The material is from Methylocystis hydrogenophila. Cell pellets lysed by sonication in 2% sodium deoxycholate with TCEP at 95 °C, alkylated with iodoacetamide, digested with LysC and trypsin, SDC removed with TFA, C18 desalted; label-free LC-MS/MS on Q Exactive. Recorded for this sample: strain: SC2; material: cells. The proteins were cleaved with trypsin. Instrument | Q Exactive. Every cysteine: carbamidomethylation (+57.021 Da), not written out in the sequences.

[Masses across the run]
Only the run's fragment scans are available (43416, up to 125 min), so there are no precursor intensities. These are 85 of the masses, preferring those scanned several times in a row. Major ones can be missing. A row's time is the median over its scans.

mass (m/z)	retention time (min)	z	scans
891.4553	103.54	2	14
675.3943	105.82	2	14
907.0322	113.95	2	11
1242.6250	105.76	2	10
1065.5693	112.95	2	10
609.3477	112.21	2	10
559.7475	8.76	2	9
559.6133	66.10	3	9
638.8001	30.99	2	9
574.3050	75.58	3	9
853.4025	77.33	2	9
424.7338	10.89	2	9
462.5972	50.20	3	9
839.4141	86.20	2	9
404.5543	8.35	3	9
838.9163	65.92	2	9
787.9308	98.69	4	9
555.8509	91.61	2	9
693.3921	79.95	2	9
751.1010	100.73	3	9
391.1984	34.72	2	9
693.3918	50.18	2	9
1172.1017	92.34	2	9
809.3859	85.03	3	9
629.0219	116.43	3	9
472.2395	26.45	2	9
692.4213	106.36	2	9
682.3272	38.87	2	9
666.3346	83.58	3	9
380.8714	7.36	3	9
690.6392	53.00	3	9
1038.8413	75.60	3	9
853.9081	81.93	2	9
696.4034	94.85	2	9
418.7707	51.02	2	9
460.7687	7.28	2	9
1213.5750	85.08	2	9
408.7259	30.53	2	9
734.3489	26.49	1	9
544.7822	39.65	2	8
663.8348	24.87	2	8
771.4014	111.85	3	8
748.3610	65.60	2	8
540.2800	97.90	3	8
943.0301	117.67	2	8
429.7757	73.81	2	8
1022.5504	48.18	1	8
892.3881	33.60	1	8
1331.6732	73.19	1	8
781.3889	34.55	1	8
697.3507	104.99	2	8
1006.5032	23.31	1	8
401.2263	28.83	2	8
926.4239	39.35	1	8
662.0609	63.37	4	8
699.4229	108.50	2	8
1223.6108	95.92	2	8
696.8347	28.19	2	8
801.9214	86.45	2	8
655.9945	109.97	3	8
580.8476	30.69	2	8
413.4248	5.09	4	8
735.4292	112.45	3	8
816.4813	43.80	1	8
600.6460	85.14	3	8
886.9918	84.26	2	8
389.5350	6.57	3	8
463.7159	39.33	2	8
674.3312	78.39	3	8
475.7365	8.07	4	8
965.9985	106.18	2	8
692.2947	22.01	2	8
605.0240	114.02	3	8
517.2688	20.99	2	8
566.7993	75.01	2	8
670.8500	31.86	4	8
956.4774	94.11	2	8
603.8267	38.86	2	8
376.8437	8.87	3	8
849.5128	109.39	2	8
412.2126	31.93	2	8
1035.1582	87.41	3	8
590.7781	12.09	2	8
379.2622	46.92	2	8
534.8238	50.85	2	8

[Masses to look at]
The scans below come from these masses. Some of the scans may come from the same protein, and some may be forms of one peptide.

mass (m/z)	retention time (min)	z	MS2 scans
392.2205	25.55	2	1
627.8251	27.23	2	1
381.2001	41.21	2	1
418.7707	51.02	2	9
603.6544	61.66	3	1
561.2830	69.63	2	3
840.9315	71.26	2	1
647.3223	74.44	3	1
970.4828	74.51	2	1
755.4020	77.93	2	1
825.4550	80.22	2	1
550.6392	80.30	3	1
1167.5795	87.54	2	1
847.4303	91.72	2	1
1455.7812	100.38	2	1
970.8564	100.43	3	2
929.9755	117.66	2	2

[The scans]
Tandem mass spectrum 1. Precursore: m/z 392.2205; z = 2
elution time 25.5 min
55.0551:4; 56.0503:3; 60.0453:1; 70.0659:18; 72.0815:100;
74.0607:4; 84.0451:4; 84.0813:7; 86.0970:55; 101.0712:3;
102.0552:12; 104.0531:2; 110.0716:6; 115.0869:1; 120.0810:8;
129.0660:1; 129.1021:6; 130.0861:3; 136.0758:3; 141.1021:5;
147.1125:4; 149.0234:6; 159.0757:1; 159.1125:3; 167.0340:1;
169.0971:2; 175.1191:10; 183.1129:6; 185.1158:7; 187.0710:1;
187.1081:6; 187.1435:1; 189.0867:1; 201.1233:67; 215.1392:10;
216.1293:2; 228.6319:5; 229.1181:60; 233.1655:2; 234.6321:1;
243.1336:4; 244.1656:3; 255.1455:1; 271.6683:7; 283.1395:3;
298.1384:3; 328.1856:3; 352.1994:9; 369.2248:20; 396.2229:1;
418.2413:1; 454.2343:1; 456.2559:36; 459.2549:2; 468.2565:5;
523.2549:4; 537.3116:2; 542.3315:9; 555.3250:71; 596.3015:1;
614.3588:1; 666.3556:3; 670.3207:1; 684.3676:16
What each peak is: -
ID: no peptide assigned

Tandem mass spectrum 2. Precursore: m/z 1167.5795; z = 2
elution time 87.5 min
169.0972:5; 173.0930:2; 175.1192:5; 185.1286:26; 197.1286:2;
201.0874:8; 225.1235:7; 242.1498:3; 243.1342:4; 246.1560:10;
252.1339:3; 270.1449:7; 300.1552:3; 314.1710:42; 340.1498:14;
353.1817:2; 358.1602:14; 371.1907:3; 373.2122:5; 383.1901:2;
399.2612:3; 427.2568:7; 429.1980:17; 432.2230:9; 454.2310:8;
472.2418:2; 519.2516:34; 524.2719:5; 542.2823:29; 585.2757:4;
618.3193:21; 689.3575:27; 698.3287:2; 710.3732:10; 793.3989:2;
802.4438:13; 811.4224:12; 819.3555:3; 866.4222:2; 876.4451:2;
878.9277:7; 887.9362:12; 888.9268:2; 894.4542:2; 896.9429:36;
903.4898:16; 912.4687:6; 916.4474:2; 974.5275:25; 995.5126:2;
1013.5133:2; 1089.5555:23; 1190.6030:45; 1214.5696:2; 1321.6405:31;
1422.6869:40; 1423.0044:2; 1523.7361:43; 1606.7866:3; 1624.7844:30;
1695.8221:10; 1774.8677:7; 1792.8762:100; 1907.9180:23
What each peak is: -
ID: none found

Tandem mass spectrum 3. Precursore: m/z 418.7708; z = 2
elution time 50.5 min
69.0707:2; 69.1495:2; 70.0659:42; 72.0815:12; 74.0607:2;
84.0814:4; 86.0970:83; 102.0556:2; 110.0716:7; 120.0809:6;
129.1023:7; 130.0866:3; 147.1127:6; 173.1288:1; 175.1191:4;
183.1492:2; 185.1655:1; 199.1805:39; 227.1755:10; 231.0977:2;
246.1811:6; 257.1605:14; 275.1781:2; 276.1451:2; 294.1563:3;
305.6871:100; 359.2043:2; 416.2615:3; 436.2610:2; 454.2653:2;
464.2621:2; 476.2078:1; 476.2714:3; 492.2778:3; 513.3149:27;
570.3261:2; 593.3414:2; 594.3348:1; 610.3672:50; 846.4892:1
What each peak is: -
ID: no reliable match

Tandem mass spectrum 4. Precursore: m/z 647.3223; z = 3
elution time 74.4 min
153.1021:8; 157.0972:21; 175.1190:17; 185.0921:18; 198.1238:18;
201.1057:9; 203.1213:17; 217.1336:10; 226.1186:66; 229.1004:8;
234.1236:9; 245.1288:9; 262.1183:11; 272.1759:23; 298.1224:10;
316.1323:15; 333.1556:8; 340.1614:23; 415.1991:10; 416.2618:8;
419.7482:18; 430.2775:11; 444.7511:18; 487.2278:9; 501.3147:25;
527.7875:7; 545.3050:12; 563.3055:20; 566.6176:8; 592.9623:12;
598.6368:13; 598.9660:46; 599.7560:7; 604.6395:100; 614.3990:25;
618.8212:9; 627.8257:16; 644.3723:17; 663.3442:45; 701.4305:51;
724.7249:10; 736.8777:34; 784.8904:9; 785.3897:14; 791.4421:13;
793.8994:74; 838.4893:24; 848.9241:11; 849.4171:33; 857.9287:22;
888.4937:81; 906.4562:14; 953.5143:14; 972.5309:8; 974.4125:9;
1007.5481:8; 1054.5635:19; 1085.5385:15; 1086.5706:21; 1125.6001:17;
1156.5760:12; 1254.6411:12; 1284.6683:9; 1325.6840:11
What each peak is:
- y(1) +R, 175.12
- y(4) +ALA, 430.28
- y(5) +A, 501.31
- y(6) +L, 614.40
- y(7) +S, 701.43
- y(8) +H, 838.49
- y(8) 2+, 419.75
- y(9) +D, 953.51
- y(10) +T, 1054.56
- y(10) 2+, 527.79
- y(11) +A, 1125.60
- y(11) 2+, 563.31
- y(12) +E, 1254.64
- y(12) 2+, 627.83
- y(13) +A, 1325.68
- y(13) 2+, 663.34
- y(14) 2+ +F, 736.88
- y(15) 2+ +N, 793.90
- y(16) 2+ +Q, 857.93
- y(17) 2+ +P, 906.46
- y(17) 3+, 604.64
- b(3) +GAP, 226.12
- y(12)-H2O 2+, 618.82
- y(15)-H2O 2+, 784.89
- y(15)-NH3 2+, 785.39
- y(16)-H2O 2+, 848.92
- y(16)-NH3 2+, 849.42
- a(3), 198.12
- int. NF-CO, 234.12
- int. NF, 262.12
- int. NFA, 333.16
- int. PQN, 340.16
- int. PQNF, 487.23
ID: GAPQNFAEATDHSLAALAR
Confidence: very strong
Next best: none close
Protein: BON domain-containing protein (EHO51_09180, A0A3G8M9G8, Methylocystis rosea)

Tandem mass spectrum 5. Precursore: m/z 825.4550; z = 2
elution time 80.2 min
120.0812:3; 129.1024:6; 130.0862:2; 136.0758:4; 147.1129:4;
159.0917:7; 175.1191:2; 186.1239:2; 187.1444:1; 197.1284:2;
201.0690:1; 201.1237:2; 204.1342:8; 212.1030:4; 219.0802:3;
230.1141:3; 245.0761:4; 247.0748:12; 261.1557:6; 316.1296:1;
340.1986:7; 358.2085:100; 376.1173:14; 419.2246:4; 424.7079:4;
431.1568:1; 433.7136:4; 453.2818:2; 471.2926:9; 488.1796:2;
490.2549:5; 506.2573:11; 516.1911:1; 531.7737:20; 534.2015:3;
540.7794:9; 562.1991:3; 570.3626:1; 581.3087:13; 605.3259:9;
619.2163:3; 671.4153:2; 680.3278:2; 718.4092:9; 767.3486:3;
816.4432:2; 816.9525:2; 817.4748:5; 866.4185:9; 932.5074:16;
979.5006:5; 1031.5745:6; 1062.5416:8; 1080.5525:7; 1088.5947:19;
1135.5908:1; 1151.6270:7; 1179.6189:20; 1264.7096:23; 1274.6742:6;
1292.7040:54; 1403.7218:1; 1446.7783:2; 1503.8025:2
What each peak is:
- y(1) +K, 147.11
- y(2) +G, 204.13
- y(3) +G, 261.16
- y(4) +P, 358.21
- y(5) +I, 471.29
- y(6) +V, 570.36
- y(7) +T, 671.42
- b(7), 767.35
- b(8) +V, 866.42
- b(8) 2+, 433.71
- b(9) +I, 979.50
- b(9) 2+, 490.25
- b(10) +T, 1080.55
- b(10) 2+, 540.78
- b(11) +V, 1179.62
- b(12) +I, 1292.70
- b(14) +PG, 1446.78
- b(15) +G, 1503.80
- y(1)-H2O, 129.10
- y(1)-NH3, 130.09
- y(2)-H2O, 186.12
- y(4)-H2O, 340.20
- b(8)-H2O 2+, 424.71
- b(10)-H2O, 1062.54
- b(10)-H2O 2+, 531.77
- b(11)-H2O 2+, 581.31
- a(11), 1151.63
- a(12), 1264.71
- prec-H2O 2+, 816.44
- int. SM-H2O, 201.07
- int. TV, 201.12
- int. PGG, 212.10
- int. SM, 219.08
- Imm-F, 120.08
ID: RASMFSSVITVIPGGK
Confidence: very strong
Next best: none close
Protein: Ligand-binding protein SH3 (EHO51_15235, A0A3G8M7L2, Methylocystis rosea)
Likely interfering peptide: MDEWGVDVIVSGSQK, 2+, precursor 825.39. Ions: b(2) 247.07, b(3) 376.12, y(4) 419.22, y(5) 506.26, b(4) 562.20, y(6) 605.33, b(5) 619.22, y(7) 718.41, y(8) 817.47, y(9) 932.51, y(10) 1031.57, y(11) 1088.59, y(12) 1274.67, y(13) 1403.72

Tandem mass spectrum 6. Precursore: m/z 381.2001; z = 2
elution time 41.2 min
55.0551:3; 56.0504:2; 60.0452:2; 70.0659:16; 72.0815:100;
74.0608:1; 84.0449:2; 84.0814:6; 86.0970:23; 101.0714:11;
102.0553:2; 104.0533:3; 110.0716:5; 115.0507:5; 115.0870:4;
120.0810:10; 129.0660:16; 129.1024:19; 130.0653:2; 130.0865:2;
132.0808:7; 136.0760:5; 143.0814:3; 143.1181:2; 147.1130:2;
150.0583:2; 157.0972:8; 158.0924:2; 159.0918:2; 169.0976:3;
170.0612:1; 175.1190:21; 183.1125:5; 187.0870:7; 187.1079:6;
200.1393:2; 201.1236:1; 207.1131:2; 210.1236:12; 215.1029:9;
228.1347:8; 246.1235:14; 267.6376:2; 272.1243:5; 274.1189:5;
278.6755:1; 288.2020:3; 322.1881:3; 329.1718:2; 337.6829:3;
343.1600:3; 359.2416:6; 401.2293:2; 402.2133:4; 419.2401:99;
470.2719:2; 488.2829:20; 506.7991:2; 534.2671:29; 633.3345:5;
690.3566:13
What each peak is:
- y(1) +R, 175.12
- y(2) +F, 322.19
- y(3) +P, 419.24
- y(4) +D, 534.27
- y(4) 2+, 267.64
- y(5) +V, 633.33
- y(6) +G, 690.36
- b(2) +AG, 129.07
- b(3) +V, 228.13
- b(4) +D, 343.16
- y(1)-NH3, 158.09
- y(3)-H2O, 401.23
- y(3)-NH3, 402.21
- b(3)-H2O, 210.12
- a(2), 101.07
- a(3), 200.14
- int. GV-CO, 129.10
- int. GV, 157.10
- int. VD-CO, 187.11
- int. VD, 215.10
- int. GVD, 272.12
- Imm-P, 70.07
- Imm-V, 72.08
- Imm-F, 120.08
ID: AGVDPFR
Confidence: very strong
Next best: none close
Protein: BON domain-containing protein (EHO51_09180, A0A3G8M9G8, Methylocystis rosea)

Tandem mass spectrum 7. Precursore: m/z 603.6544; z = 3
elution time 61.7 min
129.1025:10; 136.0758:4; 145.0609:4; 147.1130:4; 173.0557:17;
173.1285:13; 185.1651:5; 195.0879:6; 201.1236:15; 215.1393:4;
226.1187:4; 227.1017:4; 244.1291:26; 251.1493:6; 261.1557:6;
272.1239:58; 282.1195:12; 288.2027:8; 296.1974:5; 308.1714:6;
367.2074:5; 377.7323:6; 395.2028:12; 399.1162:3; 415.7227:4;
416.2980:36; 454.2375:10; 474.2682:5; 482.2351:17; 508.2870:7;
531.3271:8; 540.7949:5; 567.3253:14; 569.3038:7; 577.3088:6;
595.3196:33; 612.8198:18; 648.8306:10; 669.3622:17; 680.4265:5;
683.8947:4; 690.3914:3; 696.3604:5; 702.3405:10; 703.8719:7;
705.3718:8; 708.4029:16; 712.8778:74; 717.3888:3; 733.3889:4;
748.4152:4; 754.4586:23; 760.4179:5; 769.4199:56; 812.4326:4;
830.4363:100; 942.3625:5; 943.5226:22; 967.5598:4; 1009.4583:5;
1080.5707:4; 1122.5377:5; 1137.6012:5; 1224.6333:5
What each peak is:
- y(1) +K, 147.11
- y(3) +LR, 416.30
- y(4) +D, 531.33
- y(6) +SD, 733.39
- y(7) +P, 830.44
- y(7) 2+, 415.72
- y(8) +L, 943.52
- y(9) +H, 1080.57
- y(9) 2+, 540.79
- y(10) +G, 1137.60
- y(10) 2+, 569.30
- y(11) +S, 1224.63
- y(11) 2+, 612.82
- y(12) 2+ +L, 669.36
- y(13) 2+ +S, 712.88
- y(14) 2+ +I, 769.42
- b(2) +DG, 173.06
- b(3) +V, 272.12
- y(1)-H2O, 129.10
- y(7)-H2O, 812.43
- y(13)-H2O 2+, 703.87
- y(14)-H2O 2+, 760.42
- a(2), 145.06
- a(3), 244.13
- int. IS-CO, 173.13
- int. GH, 195.09
- int. IS, 201.12
- int. HL, 251.15
- int. SGH, 282.12
- int. GHL, 308.17
- int. LSGH, 395.20
ID: DGVISLSGHLPSDDLRK
Confidence: very strong
Next best: none close
Protein: BON domain-containing protein (EHO51_09180, A0A3G8M9G8, Methylocystis rosea)

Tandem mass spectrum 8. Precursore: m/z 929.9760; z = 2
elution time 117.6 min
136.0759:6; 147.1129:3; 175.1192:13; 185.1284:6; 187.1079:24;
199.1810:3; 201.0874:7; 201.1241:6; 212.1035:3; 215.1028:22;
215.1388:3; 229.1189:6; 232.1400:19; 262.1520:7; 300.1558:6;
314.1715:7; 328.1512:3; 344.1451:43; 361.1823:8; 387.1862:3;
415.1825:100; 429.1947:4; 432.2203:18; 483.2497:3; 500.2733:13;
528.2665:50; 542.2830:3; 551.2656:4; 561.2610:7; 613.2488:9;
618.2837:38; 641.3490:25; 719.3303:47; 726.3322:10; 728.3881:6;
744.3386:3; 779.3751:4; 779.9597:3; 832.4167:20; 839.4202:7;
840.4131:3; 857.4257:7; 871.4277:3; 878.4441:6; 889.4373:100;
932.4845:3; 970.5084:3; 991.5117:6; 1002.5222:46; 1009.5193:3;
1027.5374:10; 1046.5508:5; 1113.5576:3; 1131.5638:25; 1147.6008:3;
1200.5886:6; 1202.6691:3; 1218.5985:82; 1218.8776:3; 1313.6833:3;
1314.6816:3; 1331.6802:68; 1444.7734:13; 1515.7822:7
What each peak is: -
ID: unidentified

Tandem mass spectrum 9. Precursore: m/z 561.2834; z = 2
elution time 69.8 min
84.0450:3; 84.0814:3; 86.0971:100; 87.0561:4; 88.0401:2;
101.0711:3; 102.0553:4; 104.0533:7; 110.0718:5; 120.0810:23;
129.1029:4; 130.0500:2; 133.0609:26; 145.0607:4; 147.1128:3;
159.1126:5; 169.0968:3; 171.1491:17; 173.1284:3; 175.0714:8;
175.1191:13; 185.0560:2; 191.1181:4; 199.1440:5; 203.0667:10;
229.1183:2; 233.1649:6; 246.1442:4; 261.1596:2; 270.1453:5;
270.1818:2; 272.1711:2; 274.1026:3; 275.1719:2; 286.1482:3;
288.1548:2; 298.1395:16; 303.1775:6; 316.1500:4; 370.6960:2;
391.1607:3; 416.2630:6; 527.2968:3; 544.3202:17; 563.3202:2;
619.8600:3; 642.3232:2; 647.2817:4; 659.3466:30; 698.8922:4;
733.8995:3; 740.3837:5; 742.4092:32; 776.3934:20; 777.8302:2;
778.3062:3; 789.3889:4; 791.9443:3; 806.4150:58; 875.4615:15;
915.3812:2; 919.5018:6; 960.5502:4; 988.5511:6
What each peak is:
- y(1) +R, 175.12
- y(2) +Q, 303.18
- y(3) +L, 416.26
- y(4) +Q, 544.32
- y(5) +D, 659.35
- y(6) +F, 806.42
- y(7) +L, 919.50
- b(2) +DS, 203.07
- b(3) +L, 316.15
- y(2)-NH3, 286.15
- y(4)-NH3, 527.30
- y(5)-NH3, 642.32
- y(6)-NH3, 789.39
- b(2)-H2O, 185.06
- b(3)-H2O, 298.14
- a(1), 88.04
- a(2), 175.07
- a(3), 288.15
- int. LF-CO, 233.16
- int. LF, 261.16
- int. FDQ, 391.16
- Imm-Q-NH3, 84.05
- Imm-L/I, 86.10
- Imm-Q, 101.07
- Imm-F, 120.08
ID: DSLFDQLQR
Confidence: very strong
Next best: none close
Protein: Protein-export membrane protein SecG (LMG27198_05310, A0A9W6LQS2, Methylocystis echinoides)

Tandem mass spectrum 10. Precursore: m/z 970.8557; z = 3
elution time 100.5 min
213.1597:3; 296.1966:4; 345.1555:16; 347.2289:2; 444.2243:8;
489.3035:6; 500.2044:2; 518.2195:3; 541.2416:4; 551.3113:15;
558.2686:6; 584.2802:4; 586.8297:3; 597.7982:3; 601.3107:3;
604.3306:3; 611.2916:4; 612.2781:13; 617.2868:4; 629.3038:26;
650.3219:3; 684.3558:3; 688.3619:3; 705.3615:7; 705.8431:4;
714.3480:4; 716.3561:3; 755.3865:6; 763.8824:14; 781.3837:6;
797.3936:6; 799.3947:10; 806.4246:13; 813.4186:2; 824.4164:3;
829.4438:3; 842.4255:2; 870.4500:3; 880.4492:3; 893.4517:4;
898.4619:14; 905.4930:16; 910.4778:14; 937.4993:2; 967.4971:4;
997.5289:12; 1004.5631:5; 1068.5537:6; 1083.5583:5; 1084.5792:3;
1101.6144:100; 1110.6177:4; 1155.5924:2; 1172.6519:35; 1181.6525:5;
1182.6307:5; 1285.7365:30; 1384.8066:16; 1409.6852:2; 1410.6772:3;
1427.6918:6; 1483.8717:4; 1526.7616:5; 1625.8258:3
What each peak is:
- y(3) +SLK, 347.23
- y(5) +AA, 489.30
- y(6) +D, 604.33
- y(8) +TT, 806.42
- y(9) +V, 905.49
- y(10) +V, 1004.56
- y(11) +P, 1101.61
- y(11) 2+, 551.31
- y(12) +A, 1172.65
- y(12) 2+, 586.83
- y(14) +IV, 1384.81
- y(15) +V, 1483.87
- b(3) +TGW, 345.16
- b(4) +V, 444.22
- b(5) +N, 558.27
- b(6) +A, 629.30
- b(8) +PA, 797.39
- b(9) +L, 910.48
- b(10) +G, 967.50
- b(11) +T, 1068.55
- b(15), 1427.69
- b(16) +V, 1526.76
- y(11)-NH3, 1084.58
- b(5)-NH3, 541.24
- b(6)-H2O, 611.29
- b(6)-NH3, 612.28
- b(9)-NH3, 893.45
- b(15)-H2O, 1409.69
- b(15)-NH3, 1410.68
- a(6), 601.31
- int. VI, 213.16
- int. PVV, 296.20
ID: TGWVNAPALGTSGSQVIVAPVVTTDAASLK
Confidence: moderate
Next best: TGWVNAPALGTSGSQVVIAPVVTTDAASLK - very weak
Protein: Ligand-binding protein SH3 (EHO51_15235, A0A3G8M7L2, Methylocystis rosea), if the peptide is right

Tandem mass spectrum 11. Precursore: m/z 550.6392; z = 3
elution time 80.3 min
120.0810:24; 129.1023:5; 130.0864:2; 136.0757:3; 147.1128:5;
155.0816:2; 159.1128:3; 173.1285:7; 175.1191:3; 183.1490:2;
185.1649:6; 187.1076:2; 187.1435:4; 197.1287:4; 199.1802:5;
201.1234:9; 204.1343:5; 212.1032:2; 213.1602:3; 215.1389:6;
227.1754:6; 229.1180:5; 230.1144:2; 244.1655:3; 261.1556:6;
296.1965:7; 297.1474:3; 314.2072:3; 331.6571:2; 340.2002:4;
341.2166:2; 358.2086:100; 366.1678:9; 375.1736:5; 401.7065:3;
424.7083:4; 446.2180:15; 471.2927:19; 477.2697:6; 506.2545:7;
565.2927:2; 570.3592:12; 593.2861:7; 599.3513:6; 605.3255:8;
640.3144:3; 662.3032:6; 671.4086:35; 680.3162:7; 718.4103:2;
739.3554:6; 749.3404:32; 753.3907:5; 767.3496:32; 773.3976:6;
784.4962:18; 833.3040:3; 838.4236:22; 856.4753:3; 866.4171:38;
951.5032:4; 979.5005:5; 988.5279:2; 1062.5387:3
The same neutral mass as scan 5, at another charge and at about the same time. Recurring here: scan 5's b(9), y(1), y(2), y(3), y(4), y(5), y(6) and y(7).
What each peak is:
- y(1) +K, 147.11
- y(2) +G, 204.13
- y(3) +G, 261.16
- y(4) +P, 358.21
- y(5) +I, 471.29
- y(6) +V, 570.36
- y(7) +T, 671.41
- y(8) +I, 784.50
- b(4), 446.22
- b(5) +F, 593.29
- b(5) 2+, 297.15
- b(6) +S, 680.32
- b(7) +S, 767.35
- b(8) +V, 866.42
- b(9) +I, 979.50
- y(1)-H2O, 129.10
- y(1)-NH3, 130.09
- y(2)-NH3, 187.11
- y(4)-H2O, 340.20
- b(6)-H2O, 662.30
- b(6)-H2O 2+, 331.66
- b(7)-H2O, 749.34
- b(7)-H2O 2+, 375.17
- b(8)-H2O 2+, 424.71
- b(10)-H2O, 1062.54
- a(5), 565.29
- a(7), 739.36
- a(8), 838.42
- a(9), 951.50
- int. PG, 155.08
- int. TV-CO, 173.13
- int. VI-CO, 185.16
- int. IT-CO, 187.14
- int. IT-H2O, 197.13
- int. TV, 201.12
- int. PGG, 212.10
- int. VI, 213.16
- int. IT, 215.14
- int. VIT-H2O, 296.20
- int. VIT, 314.21
- Imm-F, 120.08
ID: RASMFSSVITVIPGGK
Confidence: very strong
Next best: none close
Protein: Ligand-binding protein SH3 (EHO51_15235, A0A3G8M7L2, Methylocystis rosea)

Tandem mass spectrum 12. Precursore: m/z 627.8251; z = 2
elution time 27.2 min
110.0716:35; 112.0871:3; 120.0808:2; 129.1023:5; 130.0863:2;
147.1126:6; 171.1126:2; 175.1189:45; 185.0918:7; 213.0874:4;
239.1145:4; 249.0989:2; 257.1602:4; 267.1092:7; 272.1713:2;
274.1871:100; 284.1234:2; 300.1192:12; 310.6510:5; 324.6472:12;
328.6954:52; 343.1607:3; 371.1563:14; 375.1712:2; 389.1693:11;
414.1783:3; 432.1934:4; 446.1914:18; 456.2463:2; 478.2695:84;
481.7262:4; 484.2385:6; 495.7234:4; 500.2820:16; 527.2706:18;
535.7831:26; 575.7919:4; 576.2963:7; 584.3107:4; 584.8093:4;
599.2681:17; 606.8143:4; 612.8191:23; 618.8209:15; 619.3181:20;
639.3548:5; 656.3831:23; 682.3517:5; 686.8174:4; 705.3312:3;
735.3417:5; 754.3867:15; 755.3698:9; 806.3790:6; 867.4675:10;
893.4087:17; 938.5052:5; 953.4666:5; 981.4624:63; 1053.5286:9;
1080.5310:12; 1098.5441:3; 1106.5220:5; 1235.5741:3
What each peak is:
- y(1) +R, 175.12
- y(2) +V, 274.19
- y(4) +PE, 500.28
- y(5) +R, 656.38
- y(5) 2+, 328.70
- y(8) 2+ +AID, 478.27
- y(9) 2+ +D, 535.78
- y(10) 2+ +P, 584.31
- b(2) +SP, 185.09
- b(3) +D, 300.12
- b(4) +A, 371.16
- b(5) +I, 484.24
- b(6) +D, 599.27
- b(7) +R, 755.37
- b(9) +PE, 981.46
- b(10) +V, 1080.53
- y(2)-NH3, 257.16
- y(5)-NH3, 639.35
- y(6)-NH3, 754.39
- y(7)-NH3, 867.47
- y(8)-NH3, 938.51
- y(9)-NH3, 1053.53
- y(9)-NH3 2+, 527.27
- y(10)-NH3 2+, 575.79
- a(4), 343.16
- a(5), 456.25
- a(9), 953.47
- prec-H2O 2+, 618.82
- prec-NH3 2+, 619.32
- int. PD, 213.09
- int. PDA, 284.12
- Imm-R-NH3, 112.09
- y(10) 2+ 13C, 584.81
ID: SPDAIDRPEVR
Confidence: very strong
Next best: none close
Protein: BON domain-containing protein (EHO51_09180, A0A3G8M9G8, Methylocystis rosea)
Likely interfering peptide: HEFPHENVSTEYHTR, 3+, precursor 628.29. Ions: b(2) 267.11, b(3) 414.18, y(5) 705.33, y(6) 806.38, y(7) 893.41, y(9) 1106.52

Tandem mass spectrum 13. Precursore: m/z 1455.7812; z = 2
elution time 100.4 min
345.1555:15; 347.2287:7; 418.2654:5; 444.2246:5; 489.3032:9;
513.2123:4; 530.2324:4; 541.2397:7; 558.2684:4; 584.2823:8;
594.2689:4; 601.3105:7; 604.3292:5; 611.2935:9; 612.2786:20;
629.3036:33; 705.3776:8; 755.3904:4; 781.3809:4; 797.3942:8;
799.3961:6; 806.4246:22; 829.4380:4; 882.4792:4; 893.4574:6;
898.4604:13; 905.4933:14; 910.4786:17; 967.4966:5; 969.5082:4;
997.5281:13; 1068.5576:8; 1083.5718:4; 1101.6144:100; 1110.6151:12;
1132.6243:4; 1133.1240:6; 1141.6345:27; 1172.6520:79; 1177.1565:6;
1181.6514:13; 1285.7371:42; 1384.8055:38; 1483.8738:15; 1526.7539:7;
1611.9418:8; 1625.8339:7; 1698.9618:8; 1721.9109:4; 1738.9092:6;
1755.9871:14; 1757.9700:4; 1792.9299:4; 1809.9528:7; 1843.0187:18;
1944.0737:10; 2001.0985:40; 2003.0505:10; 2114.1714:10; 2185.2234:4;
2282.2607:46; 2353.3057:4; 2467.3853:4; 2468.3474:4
What each peak is:
- y(3) +SLK, 347.23
- y(4) +A, 418.27
- y(5) +A, 489.30
- y(6) +D, 604.33
- y(7) +T, 705.38
- y(8) +T, 806.42
- y(9) +V, 905.49
- y(11) +PV, 1101.61
- y(12) +A, 1172.65
- y(14) +IV, 1384.81
- y(15) +V, 1483.87
- y(16) +Q, 1611.94
- y(17) +S, 1698.96
- y(18) +G, 1755.99
- y(19) +S, 1843.02
- y(20) +T, 1944.07
- y(21) +G, 2001.10
- y(22) +L, 2114.17
- y(23) +A, 2185.22
- y(24) +P, 2282.26
- y(24) 2+, 1141.63
- y(25) +A, 2353.31
- y(25) 2+, 1177.16
- b(3) +TGW, 345.16
- b(4) +V, 444.22
- b(5) +N, 558.27
- b(6) +A, 629.30
- b(8) +PA, 797.39
- b(9) +L, 910.48
- b(10) +G, 967.50
- b(11) +T, 1068.56
- b(16), 1526.75
- b(18) +IV, 1738.91
- b(19) +A, 1809.95
- y(24)-H2O 2+, 1132.62
- y(24)-NH3 2+, 1133.12
- b(5)-NH3, 541.24
- b(6)-H2O, 611.29
- b(6)-NH3, 612.28
- b(9)-NH3, 893.46
- b(19)-NH3, 1792.93
- a(6), 601.31
- a(9), 882.48
ID: TGWVNAPALGTSGSQVIVAPVVTTDAASLK
Confidence: moderate
Next best: TGWVNAPALGTSGSQVVIAPVVTTDAASLK - very weak
Protein: Ligand-binding protein SH3 (EHO51_15235, A0A3G8M7L2, Methylocystis rosea), if the peptide is right

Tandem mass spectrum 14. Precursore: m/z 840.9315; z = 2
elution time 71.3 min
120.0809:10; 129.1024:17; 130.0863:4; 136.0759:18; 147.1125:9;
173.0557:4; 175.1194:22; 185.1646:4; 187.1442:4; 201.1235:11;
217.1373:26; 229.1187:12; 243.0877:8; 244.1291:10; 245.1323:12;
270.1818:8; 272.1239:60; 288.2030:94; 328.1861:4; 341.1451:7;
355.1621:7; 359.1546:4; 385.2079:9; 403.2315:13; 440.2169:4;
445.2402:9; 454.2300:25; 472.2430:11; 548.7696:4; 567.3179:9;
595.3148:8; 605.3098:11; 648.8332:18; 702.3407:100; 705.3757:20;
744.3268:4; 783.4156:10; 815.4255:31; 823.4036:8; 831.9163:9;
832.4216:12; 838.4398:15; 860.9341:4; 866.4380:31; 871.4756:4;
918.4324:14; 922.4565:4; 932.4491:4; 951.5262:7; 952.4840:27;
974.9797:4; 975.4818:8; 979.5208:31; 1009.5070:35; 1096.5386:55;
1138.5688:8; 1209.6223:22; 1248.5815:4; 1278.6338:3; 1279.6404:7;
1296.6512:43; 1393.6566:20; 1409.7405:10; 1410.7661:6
Relative to scan 7, the neutral mass is about 128.09 Da lighter. Recurring here: scan 7's b(2) and b(3). Moved by the same mass: that scan's y(3) to 288.20 (y(2) here), y(4) to 403.23 (y(3) here), y(7) to 702.34 (y(6) here), y(8) to 815.43 (y(7) here), y(9) to 952.48 (y(8) here).
What each peak is:
- y(1) +R, 175.12
- y(2) +L, 288.20
- y(3) +D, 403.23
- y(6) +PSD, 702.34
- y(7) +L, 815.43
- y(8) +H, 952.48
- y(9) +G, 1009.51
- y(10) +S, 1096.54
- y(10) 2+, 548.77
- y(11) +L, 1209.62
- y(11) 2+, 605.31
- y(12) +S, 1296.65
- y(12) 2+, 648.83
- y(13) +I, 1409.74
- y(13) 2+, 705.38
- y(15) 2+ +GV, 783.42
- b(2) +DG, 173.06
- b(3) +V, 272.12
- b(4) +I, 385.21
- b(5) +S, 472.24
- b(9), 866.44
- b(10) +L, 979.52
- b(13) +PSD, 1278.63
- b(14) +D, 1393.66
- y(12)-NH3, 1279.64
- b(5)-H2O, 454.23
- b(6)-H2O, 567.32
- a(3), 244.13
- a(9), 838.44
- a(10), 951.53
- prec-NH3 2+, 832.42
- int. IS, 201.12
- int. DL, 229.12
- int. GVI, 270.18
ID: DGVISLSGHLPSDDLR
Confidence: very strong
Next best: none close
Protein: BON domain-containing protein (EHO51_09180, A0A3G8M9G8, Methylocystis rosea)

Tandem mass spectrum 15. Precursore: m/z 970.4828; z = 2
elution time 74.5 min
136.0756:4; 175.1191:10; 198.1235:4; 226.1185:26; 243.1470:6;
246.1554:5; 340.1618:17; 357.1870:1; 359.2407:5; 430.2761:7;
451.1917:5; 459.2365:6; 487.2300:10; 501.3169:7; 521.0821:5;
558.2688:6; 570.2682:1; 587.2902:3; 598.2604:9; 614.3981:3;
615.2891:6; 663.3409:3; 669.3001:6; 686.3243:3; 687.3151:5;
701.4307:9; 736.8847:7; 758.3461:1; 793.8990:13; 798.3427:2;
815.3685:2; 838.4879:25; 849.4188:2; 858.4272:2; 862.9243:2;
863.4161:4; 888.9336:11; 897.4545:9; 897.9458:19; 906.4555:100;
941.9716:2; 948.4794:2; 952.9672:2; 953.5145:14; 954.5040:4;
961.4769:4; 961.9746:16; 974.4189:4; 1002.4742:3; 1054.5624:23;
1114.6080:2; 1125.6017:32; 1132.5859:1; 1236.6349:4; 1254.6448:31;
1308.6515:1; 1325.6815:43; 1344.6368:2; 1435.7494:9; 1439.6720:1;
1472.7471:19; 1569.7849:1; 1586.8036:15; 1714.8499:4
Same neutral mass as scan 4, at another charge and at about the same time. The peaks in common include scan 4's y(10), y(11), y(12), y(13), y(13) 2+, y(14) 2+, y(15) 2+ and y(17) 2+.
What each peak is:
- y(1) +R, 175.12
- y(2) +A, 246.16
- y(3) +L, 359.24
- y(4) +A, 430.28
- y(5) +A, 501.32
- y(6) +L, 614.40
- y(7) +S, 701.43
- y(8) +H, 838.49
- y(9) +D, 953.51
- y(10) +T, 1054.56
- y(11) +A, 1125.60
- y(12) +E, 1254.64
- y(13) +A, 1325.68
- y(13) 2+, 663.34
- y(14) +F, 1472.75
- y(14) 2+, 736.88
- y(15) +N, 1586.80
- y(15) 2+, 793.90
- y(16) +Q, 1714.85
- y(17) 2+ +P, 906.46
- y(18) 2+ +A, 941.97
- b(3) +GAP, 226.12
- b(6) +QNF, 615.29
- b(7) +A, 686.32
- b(8) +E, 815.37
- y(12)-H2O, 1236.63
- y(13)-NH3, 1308.65
- y(16)-NH3 2+, 849.42
- y(17)-H2O 2+, 897.45
- y(17)-NH3 2+, 897.95
- b(5)-NH3, 451.19
- b(6)-NH3, 598.26
- b(7)-NH3, 669.30
- b(8)-NH3, 798.34
- a(3), 198.12
- a(6), 587.29
- prec-H2O 2+, 961.48
- prec-NH3 2+, 961.97
- int. PQN, 340.16
- int. PQNF, 487.23
- int. PQNFA, 558.27
ID: GAPQNFAEATDHSLAALAR
Confidence: very strong
Next best: none close
Protein: BON domain-containing protein (EHO51_09180, A0A3G8M9G8, Methylocystis rosea)

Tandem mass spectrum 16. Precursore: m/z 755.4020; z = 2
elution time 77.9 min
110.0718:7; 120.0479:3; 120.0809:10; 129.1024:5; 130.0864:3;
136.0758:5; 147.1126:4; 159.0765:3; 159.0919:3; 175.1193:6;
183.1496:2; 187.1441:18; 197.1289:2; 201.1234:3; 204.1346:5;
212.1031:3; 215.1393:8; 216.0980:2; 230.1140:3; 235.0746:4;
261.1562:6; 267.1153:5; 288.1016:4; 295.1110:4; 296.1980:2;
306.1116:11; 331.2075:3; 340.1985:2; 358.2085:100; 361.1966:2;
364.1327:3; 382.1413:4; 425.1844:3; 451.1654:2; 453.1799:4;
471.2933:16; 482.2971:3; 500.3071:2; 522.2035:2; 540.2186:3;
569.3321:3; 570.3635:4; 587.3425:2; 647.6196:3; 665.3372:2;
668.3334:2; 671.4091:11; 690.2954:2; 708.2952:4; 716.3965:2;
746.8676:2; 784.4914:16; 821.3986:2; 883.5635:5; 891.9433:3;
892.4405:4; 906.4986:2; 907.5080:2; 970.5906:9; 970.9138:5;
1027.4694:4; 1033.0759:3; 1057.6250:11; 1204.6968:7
Relative to scan 5, this peptide measures about 140.11 Da lighter. Shared peaks include that scan's y(1), y(2), y(3), y(4), y(5), y(6) and y(7).
What each peak is:
- y(1) +K, 147.11
- y(2) +G, 204.13
- y(3) +G, 261.16
- y(4) +P, 358.21
- y(5) +I, 471.29
- y(6) +V, 570.36
- y(7) +T, 671.41
- y(8) +I, 784.49
- y(9) +V, 883.56
- y(10) +S, 970.59
- y(11) +S, 1057.63
- y(12) +F, 1204.70
- b(2) +AS, 159.08
- b(3) +M(+15.99), 306.11
- b(4) +F, 453.18
- y(1)-H2O, 129.10
- y(1)-NH3, 130.09
- y(4)-H2O, 340.20
- b(3)-H2O, 288.10
- b(5)-H2O, 522.20
- a(4), 425.18
- int. IT-CO, 187.14
- int. IT-H2O, 197.13
- int. TV, 201.12
- int. PGG, 212.10
- int. IT, 215.14
- int. SM(+15.99), 235.07
- int. M(+15.99)F-CO, 267.12
- int. M(+15.99)F, 295.11
- int. SM(+15.99)F-H2O, 364.13
- int. SM(+15.99)F, 382.14
- Imm-F, 120.08
ID: ASM(+15.99)FSSVITVIPGGK
Confidence: very strong
Next best: none close
Protein: Ligand-binding protein SH3 (EHO51_15235, A0A3G8M7L2, Methylocystis rosea)

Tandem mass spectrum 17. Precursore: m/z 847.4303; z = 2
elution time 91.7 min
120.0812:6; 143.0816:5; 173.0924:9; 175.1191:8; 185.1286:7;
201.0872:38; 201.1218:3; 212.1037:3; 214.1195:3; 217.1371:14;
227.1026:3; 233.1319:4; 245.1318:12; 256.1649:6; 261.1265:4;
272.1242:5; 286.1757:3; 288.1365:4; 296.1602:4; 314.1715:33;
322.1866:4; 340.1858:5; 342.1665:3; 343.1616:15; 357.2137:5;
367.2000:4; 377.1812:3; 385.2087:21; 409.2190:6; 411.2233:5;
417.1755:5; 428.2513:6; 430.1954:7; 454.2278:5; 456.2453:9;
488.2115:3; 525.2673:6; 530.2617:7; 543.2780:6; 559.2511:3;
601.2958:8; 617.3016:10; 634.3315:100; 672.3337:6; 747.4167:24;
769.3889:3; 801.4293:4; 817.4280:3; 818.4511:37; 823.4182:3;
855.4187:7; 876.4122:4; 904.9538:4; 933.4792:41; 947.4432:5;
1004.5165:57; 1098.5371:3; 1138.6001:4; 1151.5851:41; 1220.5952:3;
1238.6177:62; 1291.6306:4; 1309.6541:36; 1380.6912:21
What each peak is:
- y(1) +R, 175.12
- y(2) +F, 322.19
- y(3) +S, 409.22
- y(5) +PQ, 634.33
- y(6) +L, 747.42
- y(7) +A, 818.45
- y(8) +D, 933.48
- y(9) +A, 1004.52
- y(10) +F, 1151.59
- y(11) +S, 1238.62
- y(12) +A, 1309.65
- y(13) +A, 1380.69
- b(2) +AE, 201.09
- b(3) +I, 314.17
- b(4) +A, 385.21
- b(5) +A, 456.25
- b(6) +S, 543.28
- b(9) +FAD, 876.41
- b(10) +A, 947.44
- y(5)-NH3, 617.30
- y(7)-NH3, 801.43
- b(3)-H2O, 296.16
- b(4)-H2O, 367.20
- b(6)-H2O, 525.27
- b(7)-H2O, 672.33
- a(2), 173.09
- a(3), 286.18
- a(4), 357.21
- a(5), 428.25
- int. AA, 143.08
- int. IA, 185.13
- int. IAA, 256.16
- int. AASF, 377.18
- Imm-F, 120.08
ID: AEIAASFADALPQSFR
Confidence: very strong
Next best: none close
Protein: BON domain-containing protein (EHO51_09180, A0A3G8M9G8, Methylocystis rosea)

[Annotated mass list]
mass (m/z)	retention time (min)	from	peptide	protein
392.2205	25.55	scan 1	not assigned	-
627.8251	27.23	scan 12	SPDAIDRPEVR	BON domain-containing protein (A0A3G8M9G8)
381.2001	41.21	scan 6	AGVDPFR	BON domain-containing protein (A0A3G8M9G8)
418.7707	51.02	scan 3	not assigned	-
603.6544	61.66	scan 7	DGVISLSGHLPSDDLRK	BON domain-containing protein (A0A3G8M9G8)
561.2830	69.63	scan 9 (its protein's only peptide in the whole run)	DSLFDQLQR	Protein-export membrane protein SecG (A0A9W6LQS2) (rests on one peptide)
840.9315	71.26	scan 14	DGVISLSGHLPSDDLR	BON domain-containing protein (A0A3G8M9G8)
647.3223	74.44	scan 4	GAPQNFAEATDHSLAALAR	BON domain-containing protein (A0A3G8M9G8)
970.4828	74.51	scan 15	GAPQNFAEATDHSLAALAR	BON domain-containing protein (A0A3G8M9G8)
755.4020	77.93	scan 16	ASM(+15.99)FSSVITVIPGGK	Ligand-binding protein SH3 (A0A3G8M7L2)
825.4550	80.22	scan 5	RASMFSSVITVIPGGK	Ligand-binding protein SH3 (A0A3G8M7L2)
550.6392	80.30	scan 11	RASMFSSVITVIPGGK	Ligand-binding protein SH3 (A0A3G8M7L2)
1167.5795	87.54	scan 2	not assigned	-
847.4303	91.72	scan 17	AEIAASFADALPQSFR	BON domain-containing protein (A0A3G8M9G8)
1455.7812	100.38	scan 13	TGWVNAPALGTSGSQVIVAPVVTTDAASLK (uncertain)	Ligand-binding protein SH3 (A0A3G8M7L2), if the peptide is right
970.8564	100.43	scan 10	TGWVNAPALGTSGSQVIVAPVVTTDAASLK (uncertain)	Ligand-binding protein SH3 (A0A3G8M7L2), if the peptide is right
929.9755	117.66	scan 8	not assigned	-

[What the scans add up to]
- Scans 4, 6, 7, 12, 14, 15 and 17: 6 peptides of BON domain-containing protein (EHO51_09180, A0A3G8M9G8, Methylocystis rosea). These scans cover residues 50-60, 233-249, 395-413, 439-454 and 551-557 of its 589 residues.
- Scans 5, 11 and 16: 2 peptides of Ligand-binding protein SH3 (EHO51_15235, A0A3G8M7L2, Methylocystis rosea). These scans cover residues 105-120 of its 161 residues. Scans 10 and 13 may belong here too.